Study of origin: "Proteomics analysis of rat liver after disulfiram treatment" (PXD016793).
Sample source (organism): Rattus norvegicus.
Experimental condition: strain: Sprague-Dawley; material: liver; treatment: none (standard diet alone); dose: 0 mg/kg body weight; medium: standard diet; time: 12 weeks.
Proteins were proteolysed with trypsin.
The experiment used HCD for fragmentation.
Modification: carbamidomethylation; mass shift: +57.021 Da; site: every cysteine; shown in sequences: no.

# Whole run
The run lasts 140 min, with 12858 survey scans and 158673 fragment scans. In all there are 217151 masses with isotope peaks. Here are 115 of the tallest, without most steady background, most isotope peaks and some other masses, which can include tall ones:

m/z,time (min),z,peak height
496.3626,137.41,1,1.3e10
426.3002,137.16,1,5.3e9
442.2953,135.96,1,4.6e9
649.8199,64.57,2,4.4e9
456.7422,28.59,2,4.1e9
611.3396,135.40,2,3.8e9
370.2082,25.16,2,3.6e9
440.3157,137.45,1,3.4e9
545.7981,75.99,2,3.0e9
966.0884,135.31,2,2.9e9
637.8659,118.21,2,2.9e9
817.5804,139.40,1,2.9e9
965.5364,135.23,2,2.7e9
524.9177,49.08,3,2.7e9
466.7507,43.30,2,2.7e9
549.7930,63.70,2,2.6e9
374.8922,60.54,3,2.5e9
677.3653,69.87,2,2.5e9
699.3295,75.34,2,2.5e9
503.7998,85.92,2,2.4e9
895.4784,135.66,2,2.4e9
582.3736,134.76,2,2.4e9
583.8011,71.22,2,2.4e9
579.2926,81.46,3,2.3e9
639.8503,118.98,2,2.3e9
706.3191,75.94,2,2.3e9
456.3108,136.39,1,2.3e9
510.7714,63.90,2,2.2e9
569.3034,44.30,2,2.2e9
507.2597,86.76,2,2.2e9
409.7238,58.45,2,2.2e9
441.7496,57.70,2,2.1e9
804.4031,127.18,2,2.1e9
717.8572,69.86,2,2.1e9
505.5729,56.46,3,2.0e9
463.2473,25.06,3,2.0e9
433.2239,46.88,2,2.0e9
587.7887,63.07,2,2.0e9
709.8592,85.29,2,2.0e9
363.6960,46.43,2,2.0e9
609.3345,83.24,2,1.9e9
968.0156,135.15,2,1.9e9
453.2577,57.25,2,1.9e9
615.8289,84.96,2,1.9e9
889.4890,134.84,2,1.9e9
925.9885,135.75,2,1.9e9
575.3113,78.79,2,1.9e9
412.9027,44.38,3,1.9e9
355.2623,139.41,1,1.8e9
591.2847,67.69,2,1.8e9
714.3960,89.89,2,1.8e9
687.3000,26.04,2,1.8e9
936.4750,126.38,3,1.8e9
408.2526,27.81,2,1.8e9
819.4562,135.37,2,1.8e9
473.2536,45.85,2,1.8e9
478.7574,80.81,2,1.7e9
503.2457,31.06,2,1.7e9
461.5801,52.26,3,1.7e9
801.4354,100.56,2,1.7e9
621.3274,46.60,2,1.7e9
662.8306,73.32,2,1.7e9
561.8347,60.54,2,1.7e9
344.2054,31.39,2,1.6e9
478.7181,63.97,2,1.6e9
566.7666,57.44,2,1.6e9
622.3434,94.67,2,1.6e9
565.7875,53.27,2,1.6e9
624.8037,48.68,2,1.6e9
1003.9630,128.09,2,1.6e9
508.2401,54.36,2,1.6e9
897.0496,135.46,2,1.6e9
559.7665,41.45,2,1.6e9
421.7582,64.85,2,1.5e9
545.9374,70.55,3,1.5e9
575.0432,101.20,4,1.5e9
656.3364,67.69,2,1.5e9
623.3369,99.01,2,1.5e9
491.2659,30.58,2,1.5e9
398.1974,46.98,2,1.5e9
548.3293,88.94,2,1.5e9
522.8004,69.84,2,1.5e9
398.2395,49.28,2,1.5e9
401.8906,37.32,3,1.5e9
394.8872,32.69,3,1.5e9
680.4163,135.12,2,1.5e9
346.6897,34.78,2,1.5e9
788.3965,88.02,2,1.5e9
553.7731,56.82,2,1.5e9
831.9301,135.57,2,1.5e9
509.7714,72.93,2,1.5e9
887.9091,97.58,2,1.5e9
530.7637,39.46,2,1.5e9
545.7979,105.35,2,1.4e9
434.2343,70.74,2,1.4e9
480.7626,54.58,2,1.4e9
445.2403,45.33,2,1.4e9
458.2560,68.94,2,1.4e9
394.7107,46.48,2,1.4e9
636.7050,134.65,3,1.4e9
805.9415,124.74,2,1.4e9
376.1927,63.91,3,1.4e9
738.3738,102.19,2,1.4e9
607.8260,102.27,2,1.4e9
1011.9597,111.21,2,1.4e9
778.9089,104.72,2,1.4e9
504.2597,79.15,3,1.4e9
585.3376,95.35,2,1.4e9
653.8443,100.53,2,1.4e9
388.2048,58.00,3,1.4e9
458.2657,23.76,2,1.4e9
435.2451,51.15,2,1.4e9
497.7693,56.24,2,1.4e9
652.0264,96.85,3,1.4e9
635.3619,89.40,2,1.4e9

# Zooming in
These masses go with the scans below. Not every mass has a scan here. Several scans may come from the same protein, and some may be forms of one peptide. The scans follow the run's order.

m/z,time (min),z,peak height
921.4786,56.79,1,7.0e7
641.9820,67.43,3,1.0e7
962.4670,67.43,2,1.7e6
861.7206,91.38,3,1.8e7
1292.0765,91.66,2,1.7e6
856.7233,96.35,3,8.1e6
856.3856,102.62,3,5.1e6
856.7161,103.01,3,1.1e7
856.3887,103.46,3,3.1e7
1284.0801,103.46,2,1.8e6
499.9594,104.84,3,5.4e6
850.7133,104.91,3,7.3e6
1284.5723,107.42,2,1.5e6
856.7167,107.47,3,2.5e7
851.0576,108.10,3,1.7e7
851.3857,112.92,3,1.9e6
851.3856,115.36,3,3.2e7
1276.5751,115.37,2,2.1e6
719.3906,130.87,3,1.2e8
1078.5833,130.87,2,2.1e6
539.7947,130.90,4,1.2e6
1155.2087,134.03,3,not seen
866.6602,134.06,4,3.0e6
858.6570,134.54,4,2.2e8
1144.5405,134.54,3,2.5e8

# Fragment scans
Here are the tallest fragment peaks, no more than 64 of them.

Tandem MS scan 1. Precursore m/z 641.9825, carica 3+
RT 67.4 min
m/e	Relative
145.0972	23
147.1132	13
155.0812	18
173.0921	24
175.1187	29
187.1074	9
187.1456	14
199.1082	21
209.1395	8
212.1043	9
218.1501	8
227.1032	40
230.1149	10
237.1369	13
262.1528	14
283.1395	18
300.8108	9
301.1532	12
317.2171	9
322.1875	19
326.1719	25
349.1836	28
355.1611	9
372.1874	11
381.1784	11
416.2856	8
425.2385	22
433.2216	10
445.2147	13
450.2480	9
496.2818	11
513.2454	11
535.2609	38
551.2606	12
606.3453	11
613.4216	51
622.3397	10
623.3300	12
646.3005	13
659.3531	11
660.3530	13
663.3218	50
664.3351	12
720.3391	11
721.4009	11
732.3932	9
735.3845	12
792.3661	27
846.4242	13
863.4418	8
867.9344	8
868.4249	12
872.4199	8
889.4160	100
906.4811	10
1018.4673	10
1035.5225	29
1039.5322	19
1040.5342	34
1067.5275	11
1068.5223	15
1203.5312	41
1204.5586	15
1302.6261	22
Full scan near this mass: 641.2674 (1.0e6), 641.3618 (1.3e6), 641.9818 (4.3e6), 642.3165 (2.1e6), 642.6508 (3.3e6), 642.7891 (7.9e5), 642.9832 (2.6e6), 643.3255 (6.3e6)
Assignment: ATQAIHVGQEPEQWSSR - 99%
From: a variant or close relative of Cystathionine gamma-lyase (Cth, P18757)
Fragment matches: 145.0972 -> a2+, 155.0812 -> b2-H2O+, 173.0921 -> b2+, 175.1187 -> y1+, 199.1082 -> EP-CO internal, 209.1395 -> HV-CO internal, 212.1043 -> TQ-H2O internal, 227.1032 -> EP internal, 230.1149 -> TQ internal, 237.1369 -> HV internal, 262.1528 -> y2+, 283.1395 -> b3-H2O+, 301.1532 -> b3+, 322.1875 -> AIH internal, 349.1836 -> y3+, 355.1611 -> b4-NH3+, 372.1874 -> b4+, 445.2147 -> y7++, 450.2480 -> QAIH internal, 535.2609 -> y4+, 622.3397 -> b6+, 646.3005 -> y5-NH3+, 663.3218 -> y5+, 720.3391 -> y12++, 721.4009 -> b7+, 792.3661 -> y6+, 889.4160 -> y7+, 906.4811 -> b9+, 1018.4673 -> y8+, 1035.5225 -> b10+, 1203.5312 -> y10+, 1302.6261 -> y11+

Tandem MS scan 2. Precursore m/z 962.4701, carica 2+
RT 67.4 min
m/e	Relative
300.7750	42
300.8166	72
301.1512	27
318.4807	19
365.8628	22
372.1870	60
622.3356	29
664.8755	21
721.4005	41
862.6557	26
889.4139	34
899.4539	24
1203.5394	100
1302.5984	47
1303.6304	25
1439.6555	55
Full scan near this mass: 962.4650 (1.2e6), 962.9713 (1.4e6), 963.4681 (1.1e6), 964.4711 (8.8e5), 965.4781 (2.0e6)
The same neutral mass as scan 1, in a different charge state and at about the same time. The peaks in common include scan 1's b3+, b4+, b6+, b7+, y7+, y10+ and y11+.
Assignment: ATQAIHVGQEPEQWSSR - 90%
From: a variant or close relative of Cystathionine gamma-lyase (Cth, P18757)
Fragment matches: 301.1512 -> b3+, 372.1870 -> b4+, 622.3356 -> b6+, 721.4005 -> b7+, 889.4139 -> y7+, 1203.5394 -> y10+, 1302.5984 -> y11+, 1439.6555 -> y12+

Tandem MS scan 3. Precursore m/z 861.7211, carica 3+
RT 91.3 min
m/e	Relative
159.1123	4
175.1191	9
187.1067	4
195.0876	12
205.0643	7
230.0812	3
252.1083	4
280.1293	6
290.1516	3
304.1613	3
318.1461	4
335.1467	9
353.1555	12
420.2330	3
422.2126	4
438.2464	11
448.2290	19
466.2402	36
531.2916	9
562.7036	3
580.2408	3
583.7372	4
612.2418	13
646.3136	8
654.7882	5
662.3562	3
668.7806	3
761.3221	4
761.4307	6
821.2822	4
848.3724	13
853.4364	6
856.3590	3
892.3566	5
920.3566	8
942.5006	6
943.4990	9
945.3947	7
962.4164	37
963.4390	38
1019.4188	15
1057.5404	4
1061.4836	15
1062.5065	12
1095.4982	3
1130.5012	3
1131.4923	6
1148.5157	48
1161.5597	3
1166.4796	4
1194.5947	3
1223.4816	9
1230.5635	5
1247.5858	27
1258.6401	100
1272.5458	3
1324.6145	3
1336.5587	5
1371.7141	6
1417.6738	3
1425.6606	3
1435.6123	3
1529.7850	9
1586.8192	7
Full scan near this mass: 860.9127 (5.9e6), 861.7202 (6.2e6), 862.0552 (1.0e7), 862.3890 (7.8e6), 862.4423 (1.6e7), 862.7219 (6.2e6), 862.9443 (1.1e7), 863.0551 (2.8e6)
Assignment: YM[Oxidation]NGHSDVVM[Oxidation]GLVSVNSDDLNER - 99%
From: a variant or close relative of Cystathionine gamma-lyase (Cth, P18757)
Fragment matches: 159.1123 -> VS-CO internal, 175.1191 -> y1+, 187.1067 -> VS internal, 205.0643 -> M[Oxidation]G internal, 304.1613 -> y2+, 318.1461 -> M[Oxidation]GL internal, 531.2916 -> y4+, 583.7372 -> b10++, 612.2418 -> b11++, 646.3136 -> y5+, 668.7806 -> b12++, 821.2822 -> b7+, 848.3724 -> y7+, 856.3590 -> b8-CH4SO+, 892.3566 -> a8+, 920.3566 -> b8+, 945.3947 -> y8-NH3+, 962.4164 -> y8+, 1019.4188 -> b9+, 1061.4836 -> y9+, 1130.5012 -> y10-H2O+, 1131.4923 -> y10-NH3+, 1148.5157 -> y10+, 1223.4816 -> b11+, 1230.5635 -> y11-NH3+, 1247.5858 -> y11+, 1336.5587 -> b12+, 1417.6738 -> y13+, 1435.6123 -> b13+
Another precursor seems to contribute: HGGTIPVVPTAEFQDR (2+, m/z 862.44): 195.0876 -> b2+, 252.1083 -> b3+, 353.1555 -> b4+, 466.2402 -> b5+, 662.3562 -> b7+, 761.4307 -> b8+, 1258.6401 -> y11+, 1529.7850 -> y14+, 1586.8192 -> y15+

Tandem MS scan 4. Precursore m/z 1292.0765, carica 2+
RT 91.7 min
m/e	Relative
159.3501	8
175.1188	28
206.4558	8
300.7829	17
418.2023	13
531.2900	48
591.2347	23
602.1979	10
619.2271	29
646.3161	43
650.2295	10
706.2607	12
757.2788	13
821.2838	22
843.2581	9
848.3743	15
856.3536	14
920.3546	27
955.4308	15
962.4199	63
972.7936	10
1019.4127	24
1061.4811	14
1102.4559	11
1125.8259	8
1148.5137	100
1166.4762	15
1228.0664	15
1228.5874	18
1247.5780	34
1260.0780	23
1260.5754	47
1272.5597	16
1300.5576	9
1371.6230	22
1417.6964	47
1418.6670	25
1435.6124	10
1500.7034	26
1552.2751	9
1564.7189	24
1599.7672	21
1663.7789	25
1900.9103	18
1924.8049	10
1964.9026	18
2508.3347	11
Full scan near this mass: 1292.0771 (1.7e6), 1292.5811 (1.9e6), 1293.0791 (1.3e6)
The same neutral mass as scan 3, in a different charge state and at about the same time. Shared peaks include that scan's y4+, y5+, y7+, y8+, y9+, y10+, y11+ and y13+.
Assignment: YM[Oxidation]NGHSDVVM[Oxidation]GLVSVNSDDLNER - 99%
From: a variant or close relative of Cystathionine gamma-lyase (Cth, P18757)
Fragment matches: 175.1188 -> y1+, 418.2023 -> y3+, 531.2900 -> y4+, 591.2347 -> a5+, 602.1979 -> b5-NH3+, 619.2271 -> b5+, 646.3161 -> y5+, 706.2607 -> b6+, 821.2838 -> b7+, 848.3743 -> y7+, 856.3536 -> b8-CH4SO+, 920.3546 -> b8+, 962.4199 -> y8+, 1019.4127 -> b9+, 1061.4811 -> y9+, 1102.4559 -> b10-CH4SO+, 1148.5137 -> y10+, 1166.4762 -> b10+, 1247.5780 -> y11+, 1260.0780 -> precursor-CH4SO++, 1260.5754 -> precursor-CH4SO++ iso1, 1272.5597 -> b12-CH4SO+, 1371.6230 -> b13-CH4SO+, 1417.6964 -> y13+, 1435.6124 -> b13+, 1564.7189 -> y14+, 1663.7789 -> y15+, 1900.9103 -> y18-CH4SO+, 1964.9026 -> y18+

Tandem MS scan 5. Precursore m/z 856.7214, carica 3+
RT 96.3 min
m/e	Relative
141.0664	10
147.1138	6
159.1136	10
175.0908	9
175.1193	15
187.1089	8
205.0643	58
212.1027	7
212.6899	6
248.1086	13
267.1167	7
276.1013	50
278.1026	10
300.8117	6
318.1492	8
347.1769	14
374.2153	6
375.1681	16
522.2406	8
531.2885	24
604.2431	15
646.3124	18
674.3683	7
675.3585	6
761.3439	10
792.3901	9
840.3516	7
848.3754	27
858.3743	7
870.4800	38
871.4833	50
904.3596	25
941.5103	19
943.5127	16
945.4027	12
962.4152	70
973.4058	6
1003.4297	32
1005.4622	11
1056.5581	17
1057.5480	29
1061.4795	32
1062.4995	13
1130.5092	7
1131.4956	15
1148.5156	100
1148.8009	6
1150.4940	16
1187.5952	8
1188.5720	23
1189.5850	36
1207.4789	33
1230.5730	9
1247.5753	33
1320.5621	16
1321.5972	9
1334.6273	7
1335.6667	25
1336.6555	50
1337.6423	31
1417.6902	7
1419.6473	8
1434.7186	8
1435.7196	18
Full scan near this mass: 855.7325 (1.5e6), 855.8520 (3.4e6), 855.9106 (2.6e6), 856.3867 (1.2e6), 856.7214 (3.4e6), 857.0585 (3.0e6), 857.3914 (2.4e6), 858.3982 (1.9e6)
Assignment: YMNGHSDVVM[Oxidation]GLVSVNSDDLNER at M+1 - 99%
From: a variant or close relative of Cystathionine gamma-lyase (Cth, P18757)
Fragment matches: 159.1136 -> VS-CO internal, 175.1193 -> y1+, 187.1089 -> VS internal, 205.0643 -> M[Oxidation]G internal, 267.1167 -> a2+, 318.1492 -> M[Oxidation]GL internal, 522.2406 -> y9-H2O++, 531.2885 -> y4+, 604.2431 -> b11++, 646.3124 -> y5+, 761.3439 -> y6+, 848.3754 -> y7+, 904.3596 -> b8+, 945.4027 -> y8-NH3+, 962.4152 -> y8+, 1003.4297 -> b9+, 1061.4795 -> y9+, 1130.5092 -> y10-H2O+, 1131.4956 -> y10-NH3+, 1148.5156 -> y10+, 1207.4789 -> b11+, 1230.5730 -> y11-NH3+, 1247.5753 -> y11+, 1320.5621 -> b12+, 1417.6902 -> y13+, 1419.6473 -> b13+

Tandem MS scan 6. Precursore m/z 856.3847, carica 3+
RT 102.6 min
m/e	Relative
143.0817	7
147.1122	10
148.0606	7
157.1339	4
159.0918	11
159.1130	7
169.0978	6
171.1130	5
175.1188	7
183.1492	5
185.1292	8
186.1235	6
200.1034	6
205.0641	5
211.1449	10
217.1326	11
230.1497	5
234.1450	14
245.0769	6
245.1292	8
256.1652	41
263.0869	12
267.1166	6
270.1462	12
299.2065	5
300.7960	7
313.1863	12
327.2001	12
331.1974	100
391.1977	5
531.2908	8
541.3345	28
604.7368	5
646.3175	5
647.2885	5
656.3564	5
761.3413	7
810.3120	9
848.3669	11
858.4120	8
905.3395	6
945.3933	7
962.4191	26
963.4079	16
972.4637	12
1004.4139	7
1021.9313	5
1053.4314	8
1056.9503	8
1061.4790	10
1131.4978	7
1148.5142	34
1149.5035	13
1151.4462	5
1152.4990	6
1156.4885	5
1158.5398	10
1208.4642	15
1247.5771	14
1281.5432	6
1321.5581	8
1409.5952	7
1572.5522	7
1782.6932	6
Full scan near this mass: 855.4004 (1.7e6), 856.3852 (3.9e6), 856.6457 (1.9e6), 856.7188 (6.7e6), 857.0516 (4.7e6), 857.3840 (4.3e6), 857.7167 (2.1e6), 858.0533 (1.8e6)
Relative to scan 4, the neutral mass is about 16.01 Da lighter. Shared peaks include scan 4's y1+, y4+, y5+, y7+, y8+, y9+, y10+ and y11+.
Assignment: YMNGHSDVVM[Oxidation]GLVSVNSDDLNER - 60%; alternatively YM[Oxidation]NGHSDVVMGLVSVNSDDLNER - 30%
From: a variant or close relative of Cystathionine gamma-lyase (Cth, P18757)
Fragment matches (first sequence): 175.1188 -> y1+, 267.1166 -> a2+, 531.2908 -> y4+, 646.3175 -> y5+, 761.3413 -> y6+, 848.3669 -> y7+, 945.3933 -> y8-NH3+, 962.4191 -> y8+, 1061.4790 -> y9+, 1131.4978 -> y10-NH3+, 1148.5142 -> y10+, 1247.5771 -> y11+

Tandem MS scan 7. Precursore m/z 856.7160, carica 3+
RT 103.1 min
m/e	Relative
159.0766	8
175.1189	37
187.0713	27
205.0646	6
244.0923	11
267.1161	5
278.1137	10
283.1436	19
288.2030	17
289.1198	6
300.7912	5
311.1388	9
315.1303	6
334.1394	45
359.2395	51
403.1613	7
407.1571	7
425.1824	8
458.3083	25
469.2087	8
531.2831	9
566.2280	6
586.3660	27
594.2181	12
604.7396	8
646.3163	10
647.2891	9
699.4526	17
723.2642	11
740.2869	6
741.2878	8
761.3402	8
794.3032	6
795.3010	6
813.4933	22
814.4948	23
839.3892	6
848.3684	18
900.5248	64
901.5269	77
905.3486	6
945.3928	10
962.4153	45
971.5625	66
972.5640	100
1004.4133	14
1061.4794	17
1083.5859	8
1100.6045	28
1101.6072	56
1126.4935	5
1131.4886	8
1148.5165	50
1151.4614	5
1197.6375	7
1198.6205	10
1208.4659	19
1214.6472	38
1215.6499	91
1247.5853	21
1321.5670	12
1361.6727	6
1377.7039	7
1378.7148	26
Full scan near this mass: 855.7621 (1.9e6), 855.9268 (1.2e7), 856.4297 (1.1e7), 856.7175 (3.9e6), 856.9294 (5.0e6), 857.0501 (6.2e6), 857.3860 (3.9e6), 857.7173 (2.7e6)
Relative to scan 4, the neutral mass is about 15.01 Da lighter. The peaks in common include scan 4's y1+, y4+, y5+, y7+, y8+, y9+, y10+ and y11+. Shifted by that mass: scan 4's b8+ to 905.3486, b9+ to 1004.4133, b10+ to 1151.4614.
Assignment: YMN[Deamidated]GHSDVVM[Oxidation]GLVSVNSDDLNER - 90%
From: a variant or close relative of Cystathionine gamma-lyase (Cth, P18757)
Fragment matches: 175.1189 -> y1+, 267.1161 -> a2+, 531.2831 -> y4+, 604.7396 -> b11++, 646.3163 -> y5+, 761.3402 -> y6+, 848.3684 -> y7+, 905.3486 -> b8+, 945.3928 -> y8-NH3+, 962.4153 -> y8+, 1004.4133 -> b9+, 1061.4794 -> y9+, 1131.4886 -> y10-NH3+, 1148.5165 -> y10+, 1151.4614 -> b10+, 1208.4659 -> b11+, 1247.5853 -> y11+, 1321.5670 -> b12+

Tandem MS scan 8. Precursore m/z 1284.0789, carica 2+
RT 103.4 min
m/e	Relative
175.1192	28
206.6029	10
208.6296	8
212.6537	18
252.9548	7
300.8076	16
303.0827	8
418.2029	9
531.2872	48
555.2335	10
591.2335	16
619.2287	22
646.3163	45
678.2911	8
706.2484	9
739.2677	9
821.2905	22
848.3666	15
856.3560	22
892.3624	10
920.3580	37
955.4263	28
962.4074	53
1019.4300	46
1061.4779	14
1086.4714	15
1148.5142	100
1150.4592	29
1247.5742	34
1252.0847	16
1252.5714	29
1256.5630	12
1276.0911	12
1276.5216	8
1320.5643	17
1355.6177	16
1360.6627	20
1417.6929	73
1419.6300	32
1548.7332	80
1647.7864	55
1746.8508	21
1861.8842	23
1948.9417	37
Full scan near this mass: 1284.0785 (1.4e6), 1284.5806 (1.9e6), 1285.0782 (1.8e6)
Against scan 4, the neutral mass is about 16.00 Da lighter. Shared peaks include scan 4's y4+, y5+, y7+, y8+, y9+, y10+, y11+ and y13+. Shifted by that mass: scan 4's b10+ to 1150.4592, b13+ to 1419.6300, y14+ to 1548.7332, y15+ to 1647.7864, y18+ to 1948.9417.
Assignment: YM[Oxidation]NGHSDVVMGLVSVNSDDLNER - 99%
From: a variant or close relative of Cystathionine gamma-lyase (Cth, P18757)
Fragment matches: 175.1192 -> y1+, 418.2029 -> y3+, 531.2872 -> y4+, 591.2335 -> a5+, 619.2287 -> b5+, 646.3163 -> y5+, 706.2484 -> b6+, 821.2905 -> b7+, 848.3666 -> y7+, 856.3560 -> b8-CH4SO+, 892.3624 -> a8+, 920.3580 -> b8+, 955.4263 -> b9-CH4SO+, 962.4074 -> y8+, 1019.4300 -> b9+, 1061.4779 -> y9+, 1148.5142 -> y10+, 1150.4592 -> b10+, 1247.5742 -> y11+, 1256.5630 -> b12-CH4SO+, 1320.5643 -> b12+, 1360.6627 -> y12+, 1417.6929 -> y13+, 1419.6300 -> b13+, 1548.7332 -> y14+, 1647.7864 -> y15+, 1746.8508 -> y16+, 1861.8842 -> y17+, 1948.9417 -> y18+

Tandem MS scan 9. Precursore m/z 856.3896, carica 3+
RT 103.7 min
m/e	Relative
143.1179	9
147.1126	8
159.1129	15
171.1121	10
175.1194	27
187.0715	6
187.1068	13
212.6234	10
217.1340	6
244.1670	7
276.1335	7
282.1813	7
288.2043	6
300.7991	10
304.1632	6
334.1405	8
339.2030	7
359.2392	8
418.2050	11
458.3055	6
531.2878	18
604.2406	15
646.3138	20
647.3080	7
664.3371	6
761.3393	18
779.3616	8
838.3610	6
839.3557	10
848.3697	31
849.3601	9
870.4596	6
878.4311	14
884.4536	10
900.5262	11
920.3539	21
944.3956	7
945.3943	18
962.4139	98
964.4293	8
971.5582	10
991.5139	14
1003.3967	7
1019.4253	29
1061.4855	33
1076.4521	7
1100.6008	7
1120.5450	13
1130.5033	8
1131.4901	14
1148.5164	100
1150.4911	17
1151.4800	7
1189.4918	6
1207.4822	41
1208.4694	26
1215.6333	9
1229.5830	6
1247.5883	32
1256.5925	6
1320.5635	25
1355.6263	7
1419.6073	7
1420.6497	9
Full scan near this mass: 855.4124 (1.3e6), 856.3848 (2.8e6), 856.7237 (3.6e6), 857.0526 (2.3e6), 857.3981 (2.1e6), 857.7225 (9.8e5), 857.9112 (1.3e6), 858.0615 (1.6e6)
Same neutral mass as scan 8, in a different charge state and at about the same time. The peaks in common include scan 8's y3+, y4+, y5+, y7+, y8+, y9+, y10+ and y11+.
Assignment: YM[Oxidation]NGHSDVVMGLVSVNSDDLNER - 99%
From: a variant or close relative of Cystathionine gamma-lyase (Cth, P18757)
Fragment matches: 143.1179 -> GL-CO internal, 159.1129 -> VS-CO internal, 171.1121 -> GL internal, 175.1194 -> y1+, 187.1068 -> VS internal, 304.1632 -> y2+, 418.2050 -> y3+, 531.2878 -> y4+, 604.2406 -> b11++, 646.3138 -> y5+, 761.3393 -> y6+, 848.3697 -> y7+, 920.3539 -> b8+, 944.3956 -> y8-H2O+, 945.3943 -> y8-NH3+, 962.4139 -> y8+, 1019.4253 -> b9+, 1061.4855 -> y9+, 1130.5033 -> y10-H2O+, 1131.4901 -> y10-NH3+, 1148.5164 -> y10+, 1207.4822 -> b11+, 1229.5830 -> y11-H2O+, 1247.5883 -> y11+, 1320.5635 -> b12+
Another precursor seems to contribute: GEFYNEASNLQVAIR (2+, m/z 855.92): 187.0715 -> b2+, 288.2043 -> y2+, 334.1405 -> b3+, 359.2392 -> y3+, 458.3055 -> y4+, 900.5262 -> y8+, 971.5582 -> y9+, 1100.6008 -> y10+

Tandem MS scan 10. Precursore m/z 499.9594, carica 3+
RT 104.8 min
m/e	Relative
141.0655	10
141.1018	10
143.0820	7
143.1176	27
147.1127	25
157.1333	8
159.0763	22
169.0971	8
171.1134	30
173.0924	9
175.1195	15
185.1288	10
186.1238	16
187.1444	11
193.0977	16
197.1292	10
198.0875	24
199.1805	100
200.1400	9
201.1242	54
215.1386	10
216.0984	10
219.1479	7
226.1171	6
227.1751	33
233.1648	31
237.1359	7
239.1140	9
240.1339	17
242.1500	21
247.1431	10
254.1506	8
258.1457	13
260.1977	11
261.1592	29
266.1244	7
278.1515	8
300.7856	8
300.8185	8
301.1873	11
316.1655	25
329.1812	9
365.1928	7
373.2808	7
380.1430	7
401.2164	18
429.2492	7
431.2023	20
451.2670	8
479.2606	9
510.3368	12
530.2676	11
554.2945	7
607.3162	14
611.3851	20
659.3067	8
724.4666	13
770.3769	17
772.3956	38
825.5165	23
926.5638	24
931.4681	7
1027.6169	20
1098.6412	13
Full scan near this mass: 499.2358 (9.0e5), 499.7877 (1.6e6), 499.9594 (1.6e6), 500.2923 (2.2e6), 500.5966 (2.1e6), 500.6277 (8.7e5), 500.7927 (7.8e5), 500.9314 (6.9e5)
Assignment: ASGLAATTTITHLLK - 99%
From: a variant or close relative of Cystathionine gamma-lyase (Cth, P18757)
Fragment matches: 141.0655 -> b2-H2O+, 147.1127 -> y1+, 159.0763 -> b2+, 187.1444 -> y3++, 198.0875 -> b3-H2O+, 216.0984 -> b3+, 240.1339 -> SGL-H2O internal, 242.1500 -> GLA internal, 258.1457 -> SGL internal, 260.1977 -> y2+, 301.1873 -> a4+, 329.1812 -> b4+, 373.2808 -> y3+, 510.3368 -> y4+, 554.2945 -> b7-H2O+, 611.3851 -> y5+, 724.4666 -> y6+, 825.5165 -> y7+, 926.5638 -> y8+, 1027.6169 -> y9+, 1098.6412 -> y10+

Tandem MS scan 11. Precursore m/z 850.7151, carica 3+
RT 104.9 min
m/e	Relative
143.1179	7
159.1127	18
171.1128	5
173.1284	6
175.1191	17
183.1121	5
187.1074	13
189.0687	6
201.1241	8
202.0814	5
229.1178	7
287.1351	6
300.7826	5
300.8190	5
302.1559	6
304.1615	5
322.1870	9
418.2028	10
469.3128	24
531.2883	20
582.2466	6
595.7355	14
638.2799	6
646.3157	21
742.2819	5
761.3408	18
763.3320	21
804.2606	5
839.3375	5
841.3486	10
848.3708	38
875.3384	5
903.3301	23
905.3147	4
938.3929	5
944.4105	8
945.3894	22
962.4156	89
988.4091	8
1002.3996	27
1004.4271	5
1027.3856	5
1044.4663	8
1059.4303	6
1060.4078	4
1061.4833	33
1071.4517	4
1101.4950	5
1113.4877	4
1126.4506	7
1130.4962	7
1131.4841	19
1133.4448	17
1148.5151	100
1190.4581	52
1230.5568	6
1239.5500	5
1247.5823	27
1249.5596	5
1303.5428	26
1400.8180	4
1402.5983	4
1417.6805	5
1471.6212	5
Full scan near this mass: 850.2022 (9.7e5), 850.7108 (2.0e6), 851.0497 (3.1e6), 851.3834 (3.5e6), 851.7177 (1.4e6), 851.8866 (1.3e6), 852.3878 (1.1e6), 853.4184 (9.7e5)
Compared with scan 8, the neutral mass is about 17.02 Da lighter. Shared peaks include scan 8's y4+, y5+, y7+, y8+, y9+, y10+, y11+ and y13+. Shifted by that mass: scan 8's b7+ to 804.2606, b8+ to 903.3301, b9+ to 1002.3996, b10+ to 1133.4448, b12+ to 1303.5428.
Assignment: YM[Oxidation]N[Ammonia-loss]GHSDVVMGLVSVNSDDLNER - 65%; alternatively something unlisted - 35%
From: a variant or close relative of Cystathionine gamma-lyase (Cth, P18757), if the peptide is right
Fragment matches: 143.1179 -> GL-CO internal, 159.1127 -> VS-CO internal, 171.1128 -> GL internal, 175.1191 -> y1+, 187.1074 -> VS internal, 189.0687 -> MG internal, 201.1241 -> DL-CO internal, 202.0814 -> NS internal, 229.1178 -> DL internal, 287.1351 -> y2-NH3+, 304.1615 -> y2+, 418.2028 -> y3+, 531.2883 -> y4+, 595.7355 -> b11++, 646.3157 -> y5+, 761.3408 -> y6+, 804.2606 -> b7+, 848.3708 -> y7+, 875.3384 -> a8+, 903.3301 -> b8+, 938.3929 -> b9-CH4SO+, 944.4105 -> y8-H2O+, 945.3894 -> y8-NH3+, 962.4156 -> y8+, 1002.3996 -> b9+, 1044.4663 -> y9-NH3+, 1061.4833 -> y9+, 1130.4962 -> y10-H2O+, 1131.4841 -> y10-NH3+, 1133.4448 -> b10+, 1148.5151 -> y10+, 1190.4581 -> b11+, 1230.5568 -> y11-NH3+, 1239.5500 -> b12-CH4SO+, 1247.5823 -> y11+, 1303.5428 -> b12+, 1402.5983 -> b13+, 1417.6805 -> y13+, 1471.6212 -> b14-H2O+

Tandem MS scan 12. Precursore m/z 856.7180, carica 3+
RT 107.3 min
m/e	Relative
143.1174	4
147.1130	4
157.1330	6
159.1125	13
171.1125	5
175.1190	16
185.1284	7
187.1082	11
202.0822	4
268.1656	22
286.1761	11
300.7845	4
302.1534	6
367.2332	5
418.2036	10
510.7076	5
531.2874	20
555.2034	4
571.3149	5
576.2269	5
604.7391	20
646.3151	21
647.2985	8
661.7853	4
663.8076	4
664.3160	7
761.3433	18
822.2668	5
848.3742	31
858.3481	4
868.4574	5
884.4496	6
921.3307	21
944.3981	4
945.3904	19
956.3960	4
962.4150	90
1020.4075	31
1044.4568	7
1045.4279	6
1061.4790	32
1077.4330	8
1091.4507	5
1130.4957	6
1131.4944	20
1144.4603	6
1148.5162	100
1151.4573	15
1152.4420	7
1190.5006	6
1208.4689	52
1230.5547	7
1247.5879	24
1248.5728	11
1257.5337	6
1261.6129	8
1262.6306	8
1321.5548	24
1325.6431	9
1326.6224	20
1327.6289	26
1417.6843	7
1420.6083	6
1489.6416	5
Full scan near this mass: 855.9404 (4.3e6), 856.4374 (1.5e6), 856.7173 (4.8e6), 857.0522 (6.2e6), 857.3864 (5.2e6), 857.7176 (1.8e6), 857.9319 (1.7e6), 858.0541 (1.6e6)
The same precursor as scan 7, but 4 min later. A modification may sit on another residue here, which would move the fragments between the two sites. Recurring here: that scan's y4+, y5+, y6+, y7+, y8+, y9+, y10+ and y11+.
Assignment: YM[Oxidation]N[Deamidated]GHSDVVMGLVSVNSDDLNER - 90%
From: a variant or close relative of Cystathionine gamma-lyase (Cth, P18757)
Fragment matches: 143.1174 -> GL-CO internal, 159.1125 -> VS-CO internal, 171.1125 -> GL internal, 175.1190 -> y1+, 187.1082 -> VS internal, 202.0822 -> NS internal, 268.1656 -> VSV-H2O internal, 286.1761 -> VSV internal, 302.1534 -> MGL internal, 418.2036 -> y3+, 510.7076 -> b9++, 531.2874 -> y4+, 576.2269 -> b10++, 604.7391 -> b11++, 646.3151 -> y5+, 761.3433 -> y6+, 822.2668 -> b7+, 848.3742 -> y7+, 921.3307 -> b8+, 944.3981 -> y8-H2O+, 945.3904 -> y8-NH3+, 962.4150 -> y8+, 1020.4075 -> b9+, 1044.4568 -> y9-NH3+, 1061.4790 -> y9+, 1130.4957 -> y10-H2O+, 1131.4944 -> y10-NH3+, 1148.5162 -> y10+, 1151.4573 -> b10+, 1208.4689 -> b11+, 1230.5547 -> y11-NH3+, 1247.5879 -> y11+, 1321.5548 -> b12+, 1417.6843 -> y13+, 1489.6416 -> b14-H2O+

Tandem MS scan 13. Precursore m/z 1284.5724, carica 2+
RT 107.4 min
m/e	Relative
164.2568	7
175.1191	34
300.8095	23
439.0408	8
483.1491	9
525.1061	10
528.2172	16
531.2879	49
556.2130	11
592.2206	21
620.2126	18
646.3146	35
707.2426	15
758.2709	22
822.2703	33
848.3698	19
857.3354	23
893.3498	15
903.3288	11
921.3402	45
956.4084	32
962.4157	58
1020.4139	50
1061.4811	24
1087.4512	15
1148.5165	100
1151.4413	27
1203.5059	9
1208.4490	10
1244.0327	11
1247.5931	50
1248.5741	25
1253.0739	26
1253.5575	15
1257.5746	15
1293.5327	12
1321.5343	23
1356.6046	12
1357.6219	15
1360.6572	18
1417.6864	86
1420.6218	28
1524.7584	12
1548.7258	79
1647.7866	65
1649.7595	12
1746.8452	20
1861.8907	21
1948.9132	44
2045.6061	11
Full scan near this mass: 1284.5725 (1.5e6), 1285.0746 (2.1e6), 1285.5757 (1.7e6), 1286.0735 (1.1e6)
The same neutral mass as scan 12, at another charge and at about the same time. Shared peaks include that scan's y4+, y5+, y7+, y8+, y9+, y10+, y11+ and y13+.
Assignment: YM[Oxidation]N[Deamidated]GHSDVVMGLVSVNSDDLNER - 95%
From: a variant or close relative of Cystathionine gamma-lyase (Cth, P18757)
Fragment matches: 175.1191 -> y1+, 483.1491 -> b4+, 531.2879 -> y4+, 556.2130 -> b5-CH4SO+, 592.2206 -> a5+, 620.2126 -> b5+, 646.3146 -> y5+, 707.2426 -> b6+, 758.2709 -> b7-CH4SO+, 822.2703 -> b7+, 848.3698 -> y7+, 857.3354 -> b8-CH4SO+, 903.3288 -> b8-H2O+, 921.3402 -> b8+, 956.4084 -> b9-CH4SO+, 962.4157 -> y8+, 1020.4139 -> b9+, 1061.4811 -> y9+, 1087.4512 -> b10-CH4SO+, 1148.5165 -> y10+, 1151.4413 -> b10+, 1208.4490 -> b11+, 1247.5931 -> y11+, 1321.5343 -> b12+, 1360.6572 -> y12+, 1417.6864 -> y13+, 1420.6218 -> b13+, 1548.7258 -> y14+, 1647.7866 -> y15+, 1746.8452 -> y16+, 1861.8907 -> y17+, 1948.9132 -> y18+

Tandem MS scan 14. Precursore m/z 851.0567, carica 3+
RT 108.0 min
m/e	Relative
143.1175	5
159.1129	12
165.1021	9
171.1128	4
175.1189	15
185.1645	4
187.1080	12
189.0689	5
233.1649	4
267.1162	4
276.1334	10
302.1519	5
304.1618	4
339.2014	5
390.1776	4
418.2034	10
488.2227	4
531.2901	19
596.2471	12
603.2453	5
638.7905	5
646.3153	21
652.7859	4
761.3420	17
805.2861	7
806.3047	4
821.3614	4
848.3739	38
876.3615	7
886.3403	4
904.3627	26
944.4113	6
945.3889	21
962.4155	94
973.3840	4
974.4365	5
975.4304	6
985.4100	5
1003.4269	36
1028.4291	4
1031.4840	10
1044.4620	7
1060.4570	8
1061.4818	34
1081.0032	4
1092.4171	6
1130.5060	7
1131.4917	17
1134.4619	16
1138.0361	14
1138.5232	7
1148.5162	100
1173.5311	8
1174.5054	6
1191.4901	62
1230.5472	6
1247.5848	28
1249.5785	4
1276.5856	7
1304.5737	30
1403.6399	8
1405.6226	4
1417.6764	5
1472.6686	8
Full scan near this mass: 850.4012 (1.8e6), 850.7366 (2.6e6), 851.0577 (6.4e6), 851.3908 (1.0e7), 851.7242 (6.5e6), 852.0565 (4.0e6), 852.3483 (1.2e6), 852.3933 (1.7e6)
Compared with scan 8, this peptide measures about 15.99 Da lighter. Recurring here: scan 8's y4+, y5+, y7+, y8+, y9+, y10+, y11+ and y13+. Shifted by that mass: that scan's b7+ to 805.2861, b8+ to 904.3627, b9+ to 1003.4269, b10+ to 1134.4619, b12+ to 1304.5737.
Assignment: YMNGHSDVVMGLVSVNSDDLNER - 99%
From: a variant or close relative of Cystathionine gamma-lyase (Cth, P18757)
Fragment matches: 143.1175 -> GL-CO internal, 159.1129 -> VS-CO internal, 171.1128 -> GL internal, 175.1189 -> y1+, 187.1080 -> VS internal, 189.0689 -> MG internal, 267.1162 -> a2+, 302.1519 -> MGL internal, 304.1618 -> y2+, 418.2034 -> y3+, 531.2901 -> y4+, 596.2471 -> b11++, 646.3153 -> y5+, 652.7859 -> b12++, 761.3420 -> y6+, 805.2861 -> b7+, 848.3739 -> y7+, 876.3615 -> a8+, 886.3403 -> b8-H2O+, 904.3627 -> b8+, 944.4113 -> y8-H2O+, 945.3889 -> y8-NH3+, 962.4155 -> y8+, 975.4304 -> a9+, 985.4100 -> b9-H2O+, 1003.4269 -> b9+, 1044.4620 -> y9-NH3+, 1061.4818 -> y9+, 1130.5060 -> y10-H2O+, 1131.4917 -> y10-NH3+, 1134.4619 -> b10+, 1148.5162 -> y10+, 1191.4901 -> b11+, 1230.5472 -> y11-NH3+, 1247.5848 -> y11+, 1276.5856 -> a12+, 1304.5737 -> b12+, 1403.6399 -> b13+, 1417.6764 -> y13+, 1472.6686 -> b14-H2O+

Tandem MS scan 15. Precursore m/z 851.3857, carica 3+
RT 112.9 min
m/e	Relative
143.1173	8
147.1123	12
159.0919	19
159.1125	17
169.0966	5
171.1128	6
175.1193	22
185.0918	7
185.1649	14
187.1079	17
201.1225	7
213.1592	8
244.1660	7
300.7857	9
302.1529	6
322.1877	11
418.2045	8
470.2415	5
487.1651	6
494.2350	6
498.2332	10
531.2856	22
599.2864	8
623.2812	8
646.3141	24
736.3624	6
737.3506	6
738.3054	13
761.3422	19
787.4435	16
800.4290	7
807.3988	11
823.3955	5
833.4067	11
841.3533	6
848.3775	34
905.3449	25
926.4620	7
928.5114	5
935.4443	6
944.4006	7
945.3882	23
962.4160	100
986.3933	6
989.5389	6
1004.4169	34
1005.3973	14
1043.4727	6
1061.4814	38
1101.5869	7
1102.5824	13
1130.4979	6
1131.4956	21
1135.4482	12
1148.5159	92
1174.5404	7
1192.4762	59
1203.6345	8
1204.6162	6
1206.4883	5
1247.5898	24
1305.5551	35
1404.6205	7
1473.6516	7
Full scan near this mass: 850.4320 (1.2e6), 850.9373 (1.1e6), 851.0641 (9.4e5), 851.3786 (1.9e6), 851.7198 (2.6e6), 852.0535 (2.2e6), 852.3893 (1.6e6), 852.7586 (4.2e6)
Against scan 14, this peptide measures about 0.99 Da heavier. Shared peaks include scan 14's y4+, y5+, y6+, y7+, y8+, y9+, y10+ and y11+. Moved by the same mass: that scan's b8+ to 905.3449, b9+ to 1004.4169, b10+ to 1135.4482, b11+ to 1192.4762, b12+ to 1305.5551.
Assignment: YMN[Deamidated]GHSDVVMGLVSVNSDDLNER - 90%
From: a variant or close relative of Cystathionine gamma-lyase (Cth, P18757)
Fragment matches: 143.1173 -> GL-CO internal, 159.1125 -> VS-CO internal, 169.0966 -> VS-H2O internal, 171.1128 -> GL internal, 175.1193 -> y1+, 185.1649 -> LV-CO internal, 187.1079 -> VS internal, 213.1592 -> LV internal, 302.1529 -> MGL internal, 418.2045 -> y3+, 531.2856 -> y4+, 646.3141 -> y5+, 761.3422 -> y6+, 848.3775 -> y7+, 905.3449 -> b8+, 944.4006 -> y8-H2O+, 945.3882 -> y8-NH3+, 962.4160 -> y8+, 986.3933 -> b9-H2O+, 1004.4169 -> b9+, 1043.4727 -> y9-H2O+, 1061.4814 -> y9+, 1130.4979 -> y10-H2O+, 1131.4956 -> y10-NH3+, 1135.4482 -> b10+, 1148.5159 -> y10+, 1192.4762 -> b11+, 1247.5898 -> y11+, 1305.5551 -> b12+, 1404.6205 -> b13+, 1473.6516 -> b14-H2O+

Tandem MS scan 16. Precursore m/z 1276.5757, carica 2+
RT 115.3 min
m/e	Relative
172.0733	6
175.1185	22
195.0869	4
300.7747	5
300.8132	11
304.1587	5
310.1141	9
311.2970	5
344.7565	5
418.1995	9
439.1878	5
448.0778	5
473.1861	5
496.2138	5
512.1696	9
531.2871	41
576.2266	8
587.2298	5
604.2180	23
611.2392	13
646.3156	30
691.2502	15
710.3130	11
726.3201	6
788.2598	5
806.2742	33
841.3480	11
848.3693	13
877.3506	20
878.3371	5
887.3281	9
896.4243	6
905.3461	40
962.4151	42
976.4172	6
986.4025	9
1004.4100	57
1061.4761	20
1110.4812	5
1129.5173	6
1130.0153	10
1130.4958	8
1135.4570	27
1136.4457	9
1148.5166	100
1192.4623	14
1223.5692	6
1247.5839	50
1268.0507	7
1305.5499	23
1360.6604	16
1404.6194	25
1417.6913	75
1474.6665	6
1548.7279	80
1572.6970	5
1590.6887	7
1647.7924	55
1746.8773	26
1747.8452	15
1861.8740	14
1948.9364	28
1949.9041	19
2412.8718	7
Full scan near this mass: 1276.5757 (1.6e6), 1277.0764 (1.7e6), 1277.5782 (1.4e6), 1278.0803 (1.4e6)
Same neutral mass as scan 15, in a different charge state, but 2 min later. Shared peaks include scan 15's y3+, y4+, y5+, y7+, y8+, y9+, y10+ and y11+.
Assignment: YMN[Deamidated]GHSDVVMGLVSVNSDDLNER - 95%
From: a variant or close relative of Cystathionine gamma-lyase (Cth, P18757)
Fragment matches: 175.1185 -> y1+, 195.0869 -> GH internal, 304.1587 -> y2+, 310.1141 -> N[Deamidated]GH internal, 418.1995 -> y3+, 531.2871 -> y4+, 604.2180 -> b5+, 646.3156 -> y5+, 691.2502 -> b6+, 788.2598 -> b7-H2O+, 806.2742 -> b7+, 848.3693 -> y7+, 877.3506 -> a8+, 887.3281 -> b8-H2O+, 905.3461 -> b8+, 962.4151 -> y8+, 976.4172 -> a9+, 986.4025 -> b9-H2O+, 1004.4100 -> b9+, 1061.4761 -> y9+, 1129.5173 -> y21++, 1130.0153 -> y21++ iso1, 1130.4958 -> y10-H2O+, 1135.4570 -> b10+, 1148.5166 -> y10+, 1192.4623 -> b11+, 1247.5839 -> y11+, 1268.0507 -> precursor-NH3++, 1305.5499 -> b12+, 1360.6604 -> y12+, 1404.6194 -> b13+, 1417.6913 -> y13+, 1548.7279 -> y14+, 1572.6970 -> b15-H2O+, 1647.7924 -> y15+, 1746.8773 -> y16+, 1861.8740 -> y17+, 1948.9364 -> y18+

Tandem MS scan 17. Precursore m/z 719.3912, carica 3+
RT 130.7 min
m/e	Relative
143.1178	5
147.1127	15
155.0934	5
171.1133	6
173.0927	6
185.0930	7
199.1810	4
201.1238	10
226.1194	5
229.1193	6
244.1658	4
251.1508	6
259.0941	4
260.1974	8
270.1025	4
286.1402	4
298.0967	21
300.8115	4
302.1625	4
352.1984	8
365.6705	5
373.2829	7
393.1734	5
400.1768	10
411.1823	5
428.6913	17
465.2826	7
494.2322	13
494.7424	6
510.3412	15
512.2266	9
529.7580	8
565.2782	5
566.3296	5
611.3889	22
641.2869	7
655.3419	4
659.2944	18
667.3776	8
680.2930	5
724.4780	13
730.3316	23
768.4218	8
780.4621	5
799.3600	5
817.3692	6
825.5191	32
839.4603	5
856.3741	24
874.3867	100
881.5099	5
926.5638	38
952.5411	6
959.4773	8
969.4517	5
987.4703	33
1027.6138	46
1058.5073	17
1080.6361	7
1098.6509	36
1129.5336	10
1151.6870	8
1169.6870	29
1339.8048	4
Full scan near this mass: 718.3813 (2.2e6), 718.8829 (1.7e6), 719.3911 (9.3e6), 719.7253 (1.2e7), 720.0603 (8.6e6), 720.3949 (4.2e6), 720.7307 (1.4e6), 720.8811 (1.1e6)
Against scan 10, the neutral mass is about 658.30 Da heavier. Shared peaks include scan 10's y3+, y4+, y5+, y6+, y7+, y8+, y9+ and y10+. Moved by the same mass: that scan's b2+ to 817.3692 (b7+ here), b3+ to 874.3867 (b8+ here), b4+ to 987.4703 (b9+ here).
Assignment: HCLTFASGLAATTTITHLLK - 99%
From: a variant or close relative of Cystathionine gamma-lyase (Cth, P18757)
Fragment matches: 143.1178 -> GL-CO internal, 147.1127 -> y1+, 171.1133 -> GL internal, 173.0927 -> AT internal, 251.1508 -> HL internal, 260.1974 -> y2+, 270.1025 -> a2+, 298.0967 -> b2+, 352.1984 -> ITH internal, 365.6705 -> b6++, 373.2829 -> y3+, 393.1734 -> b3-H2O+, 400.1768 -> b7-H2O++, 411.1823 -> b3+, 428.6913 -> b8-H2O++, 465.2826 -> ITHL internal, 494.2322 -> b9++, 510.3412 -> y4+, 512.2266 -> b4+, 529.7580 -> b10++, 565.2782 -> b11++, 611.3889 -> y5+, 641.2869 -> b5-H2O+, 659.2944 -> b5+, 724.4780 -> y6+, 730.3316 -> b6+, 799.3600 -> b7-H2O+, 817.3692 -> b7+, 825.5191 -> y7+, 856.3741 -> b8-H2O+, 874.3867 -> b8+, 926.5638 -> y8+, 959.4773 -> a9+, 969.4517 -> b9-H2O+, 987.4703 -> b9+, 1027.6138 -> y9+, 1058.5073 -> b10+, 1080.6361 -> y10-H2O+, 1098.6509 -> y10+, 1129.5336 -> b11+, 1151.6870 -> y11-H2O+, 1169.6870 -> y11+, 1339.8048 -> y13+

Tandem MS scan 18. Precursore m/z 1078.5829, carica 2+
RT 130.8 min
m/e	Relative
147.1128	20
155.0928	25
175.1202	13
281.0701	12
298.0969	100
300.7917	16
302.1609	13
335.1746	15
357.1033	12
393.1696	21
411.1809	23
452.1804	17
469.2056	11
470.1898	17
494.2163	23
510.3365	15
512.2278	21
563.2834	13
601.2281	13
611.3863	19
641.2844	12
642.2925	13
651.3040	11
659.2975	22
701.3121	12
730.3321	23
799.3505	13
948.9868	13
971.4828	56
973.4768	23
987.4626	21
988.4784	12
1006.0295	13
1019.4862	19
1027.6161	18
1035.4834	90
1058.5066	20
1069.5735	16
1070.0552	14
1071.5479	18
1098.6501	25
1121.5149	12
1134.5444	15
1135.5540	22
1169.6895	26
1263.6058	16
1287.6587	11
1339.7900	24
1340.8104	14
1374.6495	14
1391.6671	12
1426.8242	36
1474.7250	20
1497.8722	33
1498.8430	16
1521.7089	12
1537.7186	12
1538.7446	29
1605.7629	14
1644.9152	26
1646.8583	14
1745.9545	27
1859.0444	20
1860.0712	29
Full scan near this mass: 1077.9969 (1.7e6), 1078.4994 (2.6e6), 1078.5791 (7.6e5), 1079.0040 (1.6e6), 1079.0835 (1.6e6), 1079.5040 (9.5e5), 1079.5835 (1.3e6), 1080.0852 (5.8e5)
The same neutral mass as scan 17, in a different charge state and at about the same time. Recurring here: scan 17's b10+, y1+, y4+, y5+, y9+, y10+, y11+ and y13+.
Assignment: HCLTFASGLAATTTITHLLK - 99%
From: a variant or close relative of Cystathionine gamma-lyase (Cth, P18757)
Fragment matches: 147.1128 -> y1+, 298.0969 -> b2+, 393.1696 -> b3-H2O+, 411.1809 -> b3+, 494.2163 -> b4-H2O+, 510.3365 -> y4+, 512.2278 -> b4+, 611.3863 -> y5+, 641.2844 -> b5-H2O+, 659.2975 -> b5+, 730.3321 -> b6+, 799.3505 -> b7-H2O+, 948.9868 -> b18++, 987.4626 -> b9+, 1027.6161 -> y9+, 1058.5066 -> b10+, 1069.5735 -> precursor-H2O++, 1070.0552 -> precursor-NH3++, 1098.6501 -> y10+, 1169.6895 -> y11+, 1339.7900 -> y13+, 1426.8242 -> y14+, 1497.8722 -> y15+, 1644.9152 -> y16+, 1859.0444 -> y18+

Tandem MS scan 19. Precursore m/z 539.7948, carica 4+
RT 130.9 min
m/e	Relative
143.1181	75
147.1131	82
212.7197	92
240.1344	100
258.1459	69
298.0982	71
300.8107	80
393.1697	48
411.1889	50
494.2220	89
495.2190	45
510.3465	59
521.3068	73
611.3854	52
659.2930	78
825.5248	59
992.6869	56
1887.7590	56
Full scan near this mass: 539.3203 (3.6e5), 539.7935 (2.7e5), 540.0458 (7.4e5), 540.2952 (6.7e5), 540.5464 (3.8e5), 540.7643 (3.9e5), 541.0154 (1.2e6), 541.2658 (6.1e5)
The same neutral mass as scan 18, at another charge and at about the same time. The peaks in common include scan 18's b2+, b3+, b5+, y1+, y4+ and y5+.
Assignment: HCLTFASGLAATTTITHLLK - 90%
From: a variant or close relative of Cystathionine gamma-lyase (Cth, P18757)
Fragment matches: 147.1131 -> y1+, 240.1344 -> SGL-H2O internal, 258.1459 -> SGL internal, 298.0982 -> b2+, 393.1697 -> b3-H2O+, 411.1889 -> b3+, 494.2220 -> b4-H2O+, 510.3465 -> y4+, 611.3854 -> y5+, 659.2930 -> b5+, 825.5248 -> y7+

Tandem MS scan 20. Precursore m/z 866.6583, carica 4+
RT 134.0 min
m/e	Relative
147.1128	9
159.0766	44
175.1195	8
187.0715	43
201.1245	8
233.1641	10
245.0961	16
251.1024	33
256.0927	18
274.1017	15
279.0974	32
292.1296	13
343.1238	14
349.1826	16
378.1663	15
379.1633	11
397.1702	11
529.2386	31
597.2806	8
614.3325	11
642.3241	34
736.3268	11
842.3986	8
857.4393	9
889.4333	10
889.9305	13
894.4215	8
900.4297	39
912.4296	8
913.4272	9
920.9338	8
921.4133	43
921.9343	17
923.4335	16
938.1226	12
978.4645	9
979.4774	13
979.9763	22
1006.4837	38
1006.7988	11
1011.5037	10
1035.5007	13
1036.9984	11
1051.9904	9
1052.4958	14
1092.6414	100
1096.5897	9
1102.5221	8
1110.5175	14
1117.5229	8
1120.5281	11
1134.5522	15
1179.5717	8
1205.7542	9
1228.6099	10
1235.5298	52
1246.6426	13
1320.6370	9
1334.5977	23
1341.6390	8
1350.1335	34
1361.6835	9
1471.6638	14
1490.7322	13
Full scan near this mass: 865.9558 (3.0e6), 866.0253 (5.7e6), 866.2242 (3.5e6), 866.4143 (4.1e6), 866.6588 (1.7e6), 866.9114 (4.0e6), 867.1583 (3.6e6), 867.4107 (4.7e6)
Assignment: DASSSGFLPSFQHFATQAIHVGQEPEQW[Dioxidation]SSR - 35%; alternatively something unlisted - 65%
From: a variant or close relative of Cystathionine gamma-lyase (Cth, P18757), if the peptide is right
Fragment matches: 159.0766 -> a2+, 175.1195 -> y1+, 187.0715 -> b2+, 256.0927 -> b3-H2O+, 274.1017 -> b3+, 292.1296 -> SGF internal, 343.1238 -> b4-H2O+, 349.1826 -> y3+, 379.1633 -> SSGF internal, 597.2806 -> PSFQH internal, 736.3268 -> y12++, 900.4297 -> y23+++, 921.4133 -> y7+, 938.1226 -> y24+++, 978.4645 -> y17++, 1051.9904 -> y18++, 1052.4958 -> y18++ iso1, 1120.5281 -> y19++, 1134.5522 -> b22-H2O++, 1235.5298 -> y10+, 1320.6370 -> b25++, 1334.5977 -> y11+, 1341.6390 -> y23-NH3++, 1350.1335 -> y23++, 1471.6638 -> y12+

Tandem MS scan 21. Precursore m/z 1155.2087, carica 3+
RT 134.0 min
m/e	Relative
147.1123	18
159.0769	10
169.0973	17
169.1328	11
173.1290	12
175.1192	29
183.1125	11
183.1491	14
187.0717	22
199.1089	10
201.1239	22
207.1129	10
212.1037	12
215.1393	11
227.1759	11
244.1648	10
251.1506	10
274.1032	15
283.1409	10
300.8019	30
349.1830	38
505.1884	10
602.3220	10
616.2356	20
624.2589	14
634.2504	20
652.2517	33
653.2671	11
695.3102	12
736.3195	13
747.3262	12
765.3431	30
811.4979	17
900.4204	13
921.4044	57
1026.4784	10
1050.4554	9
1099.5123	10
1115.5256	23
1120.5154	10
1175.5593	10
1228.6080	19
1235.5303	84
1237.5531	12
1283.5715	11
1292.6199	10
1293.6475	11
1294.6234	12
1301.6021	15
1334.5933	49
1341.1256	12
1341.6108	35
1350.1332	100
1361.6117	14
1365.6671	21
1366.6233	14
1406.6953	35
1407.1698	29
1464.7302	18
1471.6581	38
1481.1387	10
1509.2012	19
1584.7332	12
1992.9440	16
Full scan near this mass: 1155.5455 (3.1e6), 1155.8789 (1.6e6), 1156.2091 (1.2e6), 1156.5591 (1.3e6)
Assignment: DASSSGFLPSFQHFATQAIHVGQEPEQW[Dioxidation]SSR - 85%; alternatively something unlisted - 15%
From: a variant or close relative of Cystathionine gamma-lyase (Cth, P18757)
Fragment matches: 159.0769 -> a2+, 175.1192 -> y1+, 187.0717 -> b2+, 251.1506 -> IH internal, 274.1032 -> b3+, 349.1830 -> y3+, 505.1884 -> b6+, 624.2589 -> a7+, 634.2504 -> b7-H2O+, 652.2517 -> b7+, 695.3102 -> y5+, 747.3262 -> b8-H2O+, 765.3431 -> b8+, 921.4044 -> y7+, 1050.4554 -> y8+, 1120.5154 -> y19++, 1175.5593 -> y20-H2O++, 1235.5303 -> y10+, 1301.6021 -> y22++, 1334.5933 -> y11+, 1341.1256 -> y23-H2O++, 1341.6108 -> y23-NH3++, 1350.1332 -> y23++, 1361.6117 -> b13+, 1471.6581 -> y12+, 1584.7332 -> y13+, 1992.9440 -> b19+

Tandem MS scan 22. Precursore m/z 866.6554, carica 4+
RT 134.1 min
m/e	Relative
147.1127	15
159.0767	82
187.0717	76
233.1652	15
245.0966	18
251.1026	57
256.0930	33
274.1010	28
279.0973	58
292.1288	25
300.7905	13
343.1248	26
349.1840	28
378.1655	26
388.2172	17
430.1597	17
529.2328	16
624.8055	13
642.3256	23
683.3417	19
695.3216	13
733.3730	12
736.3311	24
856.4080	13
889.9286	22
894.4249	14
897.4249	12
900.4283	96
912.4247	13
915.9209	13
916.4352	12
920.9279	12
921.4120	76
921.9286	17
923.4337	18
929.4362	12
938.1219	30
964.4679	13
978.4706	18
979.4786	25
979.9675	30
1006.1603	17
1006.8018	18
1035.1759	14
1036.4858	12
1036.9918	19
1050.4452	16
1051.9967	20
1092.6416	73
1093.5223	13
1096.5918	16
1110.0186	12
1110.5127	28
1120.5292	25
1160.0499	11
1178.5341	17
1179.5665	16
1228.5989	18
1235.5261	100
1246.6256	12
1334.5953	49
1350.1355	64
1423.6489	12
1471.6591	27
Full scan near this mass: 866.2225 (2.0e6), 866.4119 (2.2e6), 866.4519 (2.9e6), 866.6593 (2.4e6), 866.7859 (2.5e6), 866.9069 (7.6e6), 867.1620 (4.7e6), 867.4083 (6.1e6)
The same neutral mass as scan 21, at another charge and at about the same time. The peaks in common include that scan's y5+, y7+, y8+, y10+, y11+, y12+, y19++ and y23++.
Assignment: DASSSGFLPSFQHFATQAIHVGQEPEQW[Dioxidation]SSR - 85%; alternatively something unlisted - 15%
From: a variant or close relative of Cystathionine gamma-lyase (Cth, P18757)
Fragment matches: 159.0767 -> a2+, 187.0717 -> b2+, 256.0930 -> b3-H2O+, 274.1010 -> b3+, 292.1288 -> SGF internal, 343.1248 -> b4-H2O+, 349.1840 -> y3+, 430.1597 -> b5-H2O+, 695.3216 -> y5+, 736.3311 -> y12++, 900.4283 -> y23+++, 921.4120 -> y7+, 938.1219 -> y24+++, 978.4706 -> y17++, 1006.1603 -> y26+++, 1035.1759 -> y27+++, 1050.4452 -> y8+, 1051.9967 -> y18++, 1120.5292 -> y19++, 1235.5261 -> y10+, 1334.5953 -> y11+, 1350.1355 -> y23++, 1471.6591 -> y12+

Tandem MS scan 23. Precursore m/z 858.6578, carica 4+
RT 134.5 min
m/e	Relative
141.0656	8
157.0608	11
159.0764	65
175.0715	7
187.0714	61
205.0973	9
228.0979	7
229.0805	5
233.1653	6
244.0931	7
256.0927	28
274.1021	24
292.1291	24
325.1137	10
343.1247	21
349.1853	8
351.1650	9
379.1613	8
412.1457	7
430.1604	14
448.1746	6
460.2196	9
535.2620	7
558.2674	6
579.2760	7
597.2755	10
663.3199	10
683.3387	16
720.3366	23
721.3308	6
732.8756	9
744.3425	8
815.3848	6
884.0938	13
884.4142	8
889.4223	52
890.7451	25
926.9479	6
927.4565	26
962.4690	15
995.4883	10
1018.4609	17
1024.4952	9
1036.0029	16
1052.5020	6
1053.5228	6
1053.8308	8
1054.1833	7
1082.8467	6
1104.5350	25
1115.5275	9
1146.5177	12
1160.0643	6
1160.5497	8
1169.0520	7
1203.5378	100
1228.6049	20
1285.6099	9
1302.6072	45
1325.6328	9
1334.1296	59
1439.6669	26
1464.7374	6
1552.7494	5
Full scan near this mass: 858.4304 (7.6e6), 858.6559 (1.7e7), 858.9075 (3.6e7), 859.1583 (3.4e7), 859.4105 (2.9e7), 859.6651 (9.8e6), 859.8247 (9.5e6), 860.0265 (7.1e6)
Relative to scan 22, the neutral mass is about 31.99 Da lighter. The peaks in common include that scan's b2+, b3+ and y3+. Moved by the same mass: that scan's y5+ to 663.3199, y7+ to 889.4223, y8+ to 1018.4609, y10+ to 1203.5378, y11+ to 1302.6072.
Assignment: DASSSGFLPSFQHFATQAIHVGQEPEQWSSR - 99%
From: a variant or close relative of Cystathionine gamma-lyase (Cth, P18757)
Fragment matches: 157.0608 -> SS-H2O internal, 159.0764 -> a2+, 175.0715 -> SS internal, 187.0714 -> b2+, 205.0973 -> GF internal, 256.0927 -> b3-H2O+, 274.1021 -> b3+, 292.1291 -> SGF internal, 343.1247 -> b4-H2O+, 349.1853 -> y3+, 379.1613 -> SSGF internal, 430.1604 -> b5-H2O+, 460.2196 -> PSFQ internal, 535.2620 -> y4+, 597.2755 -> PSFQH internal, 663.3199 -> y5+, 720.3366 -> y12++, 744.3425 -> PSFQHF internal, 889.4223 -> y7+, 926.9479 -> y16++, 927.4565 -> y24+++, 962.4690 -> y17++, 995.4883 -> y26+++, 1018.4609 -> y8+, 1024.4952 -> y27+++, 1036.0029 -> y18++, 1104.5350 -> y19++, 1146.5177 -> y9+, 1203.5378 -> y10+, 1285.6099 -> y22++, 1302.6072 -> y11+, 1325.6328 -> y23-NH3++, 1334.1296 -> y23++, 1439.6669 -> y12+, 1552.7494 -> y13+

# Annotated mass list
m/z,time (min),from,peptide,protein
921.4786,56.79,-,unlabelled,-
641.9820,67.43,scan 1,ATQAIHVGQEPEQWSSR,a variant or close relative of Cth
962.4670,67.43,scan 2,ATQAIHVGQEPEQWSSR,a variant or close relative of Cth
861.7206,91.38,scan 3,YM[Oxidation]NGHSDVVM[Oxidation]GLVSVNSDDLNER,a variant or close relative of Cth
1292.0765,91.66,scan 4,YM[Oxidation]NGHSDVVM[Oxidation]GLVSVNSDDLNER,a variant or close relative of Cth
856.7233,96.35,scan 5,YMNGHSDVVM[Oxidation]GLVSVNSDDLNER at M+1,a variant or close relative of Cth
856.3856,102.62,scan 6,YMNGHSDVVM[Oxidation]GLVSVNSDDLNER (site uncertain),a variant or close relative of Cth
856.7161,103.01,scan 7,YMN[Deamidated]GHSDVVM[Oxidation]GLVSVNSDDLNER,a variant or close relative of Cth
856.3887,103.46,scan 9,YM[Oxidation]NGHSDVVMGLVSVNSDDLNER,a variant or close relative of Cth
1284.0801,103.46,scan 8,YM[Oxidation]NGHSDVVMGLVSVNSDDLNER,a variant or close relative of Cth
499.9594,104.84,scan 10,ASGLAATTTITHLLK,a variant or close relative of Cth
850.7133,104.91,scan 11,YM[Oxidation]N[Ammonia-loss]GHSDVVMGLVSVNSDDLNER (uncertain),"a variant or close relative of Cth, if the peptide is right"
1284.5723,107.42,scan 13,YM[Oxidation]N[Deamidated]GHSDVVMGLVSVNSDDLNER,a variant or close relative of Cth
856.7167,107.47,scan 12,YM[Oxidation]N[Deamidated]GHSDVVMGLVSVNSDDLNER,a variant or close relative of Cth
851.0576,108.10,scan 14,YMNGHSDVVMGLVSVNSDDLNER,a variant or close relative of Cth
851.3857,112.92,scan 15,YMN[Deamidated]GHSDVVMGLVSVNSDDLNER,a variant or close relative of Cth
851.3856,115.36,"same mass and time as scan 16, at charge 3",YMN[Deamidated]GHSDVVMGLVSVNSDDLNER,a variant or close relative of Cth
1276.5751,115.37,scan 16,YMN[Deamidated]GHSDVVMGLVSVNSDDLNER,a variant or close relative of Cth
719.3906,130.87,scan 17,HCLTFASGLAATTTITHLLK,a variant or close relative of Cth
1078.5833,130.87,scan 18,HCLTFASGLAATTTITHLLK,a variant or close relative of Cth
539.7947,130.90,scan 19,HCLTFASGLAATTTITHLLK,a variant or close relative of Cth
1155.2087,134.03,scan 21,DASSSGFLPSFQHFATQAIHVGQEPEQW[Dioxidation]SSR,a variant or close relative of Cth
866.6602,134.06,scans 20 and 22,DASSSGFLPSFQHFATQAIHVGQEPEQW[Dioxidation]SSR,a variant or close relative of Cth
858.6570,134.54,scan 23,DASSSGFLPSFQHFATQAIHVGQEPEQWSSR,a variant or close relative of Cth
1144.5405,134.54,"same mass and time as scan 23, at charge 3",DASSSGFLPSFQHFATQAIHVGQEPEQWSSR,a variant or close relative of Cth

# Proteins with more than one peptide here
- Scans 1, 2, 3, 4, 5, 6, 7, 8, 9, 10, 12, 13, 14, 15, 16, 17, 18, 19, 21, 22 and 23: 5 peptides of Cystathionine gamma-lyase (Cth, P18757) or of its close relatives. Scans 11 and 20 may belong here too.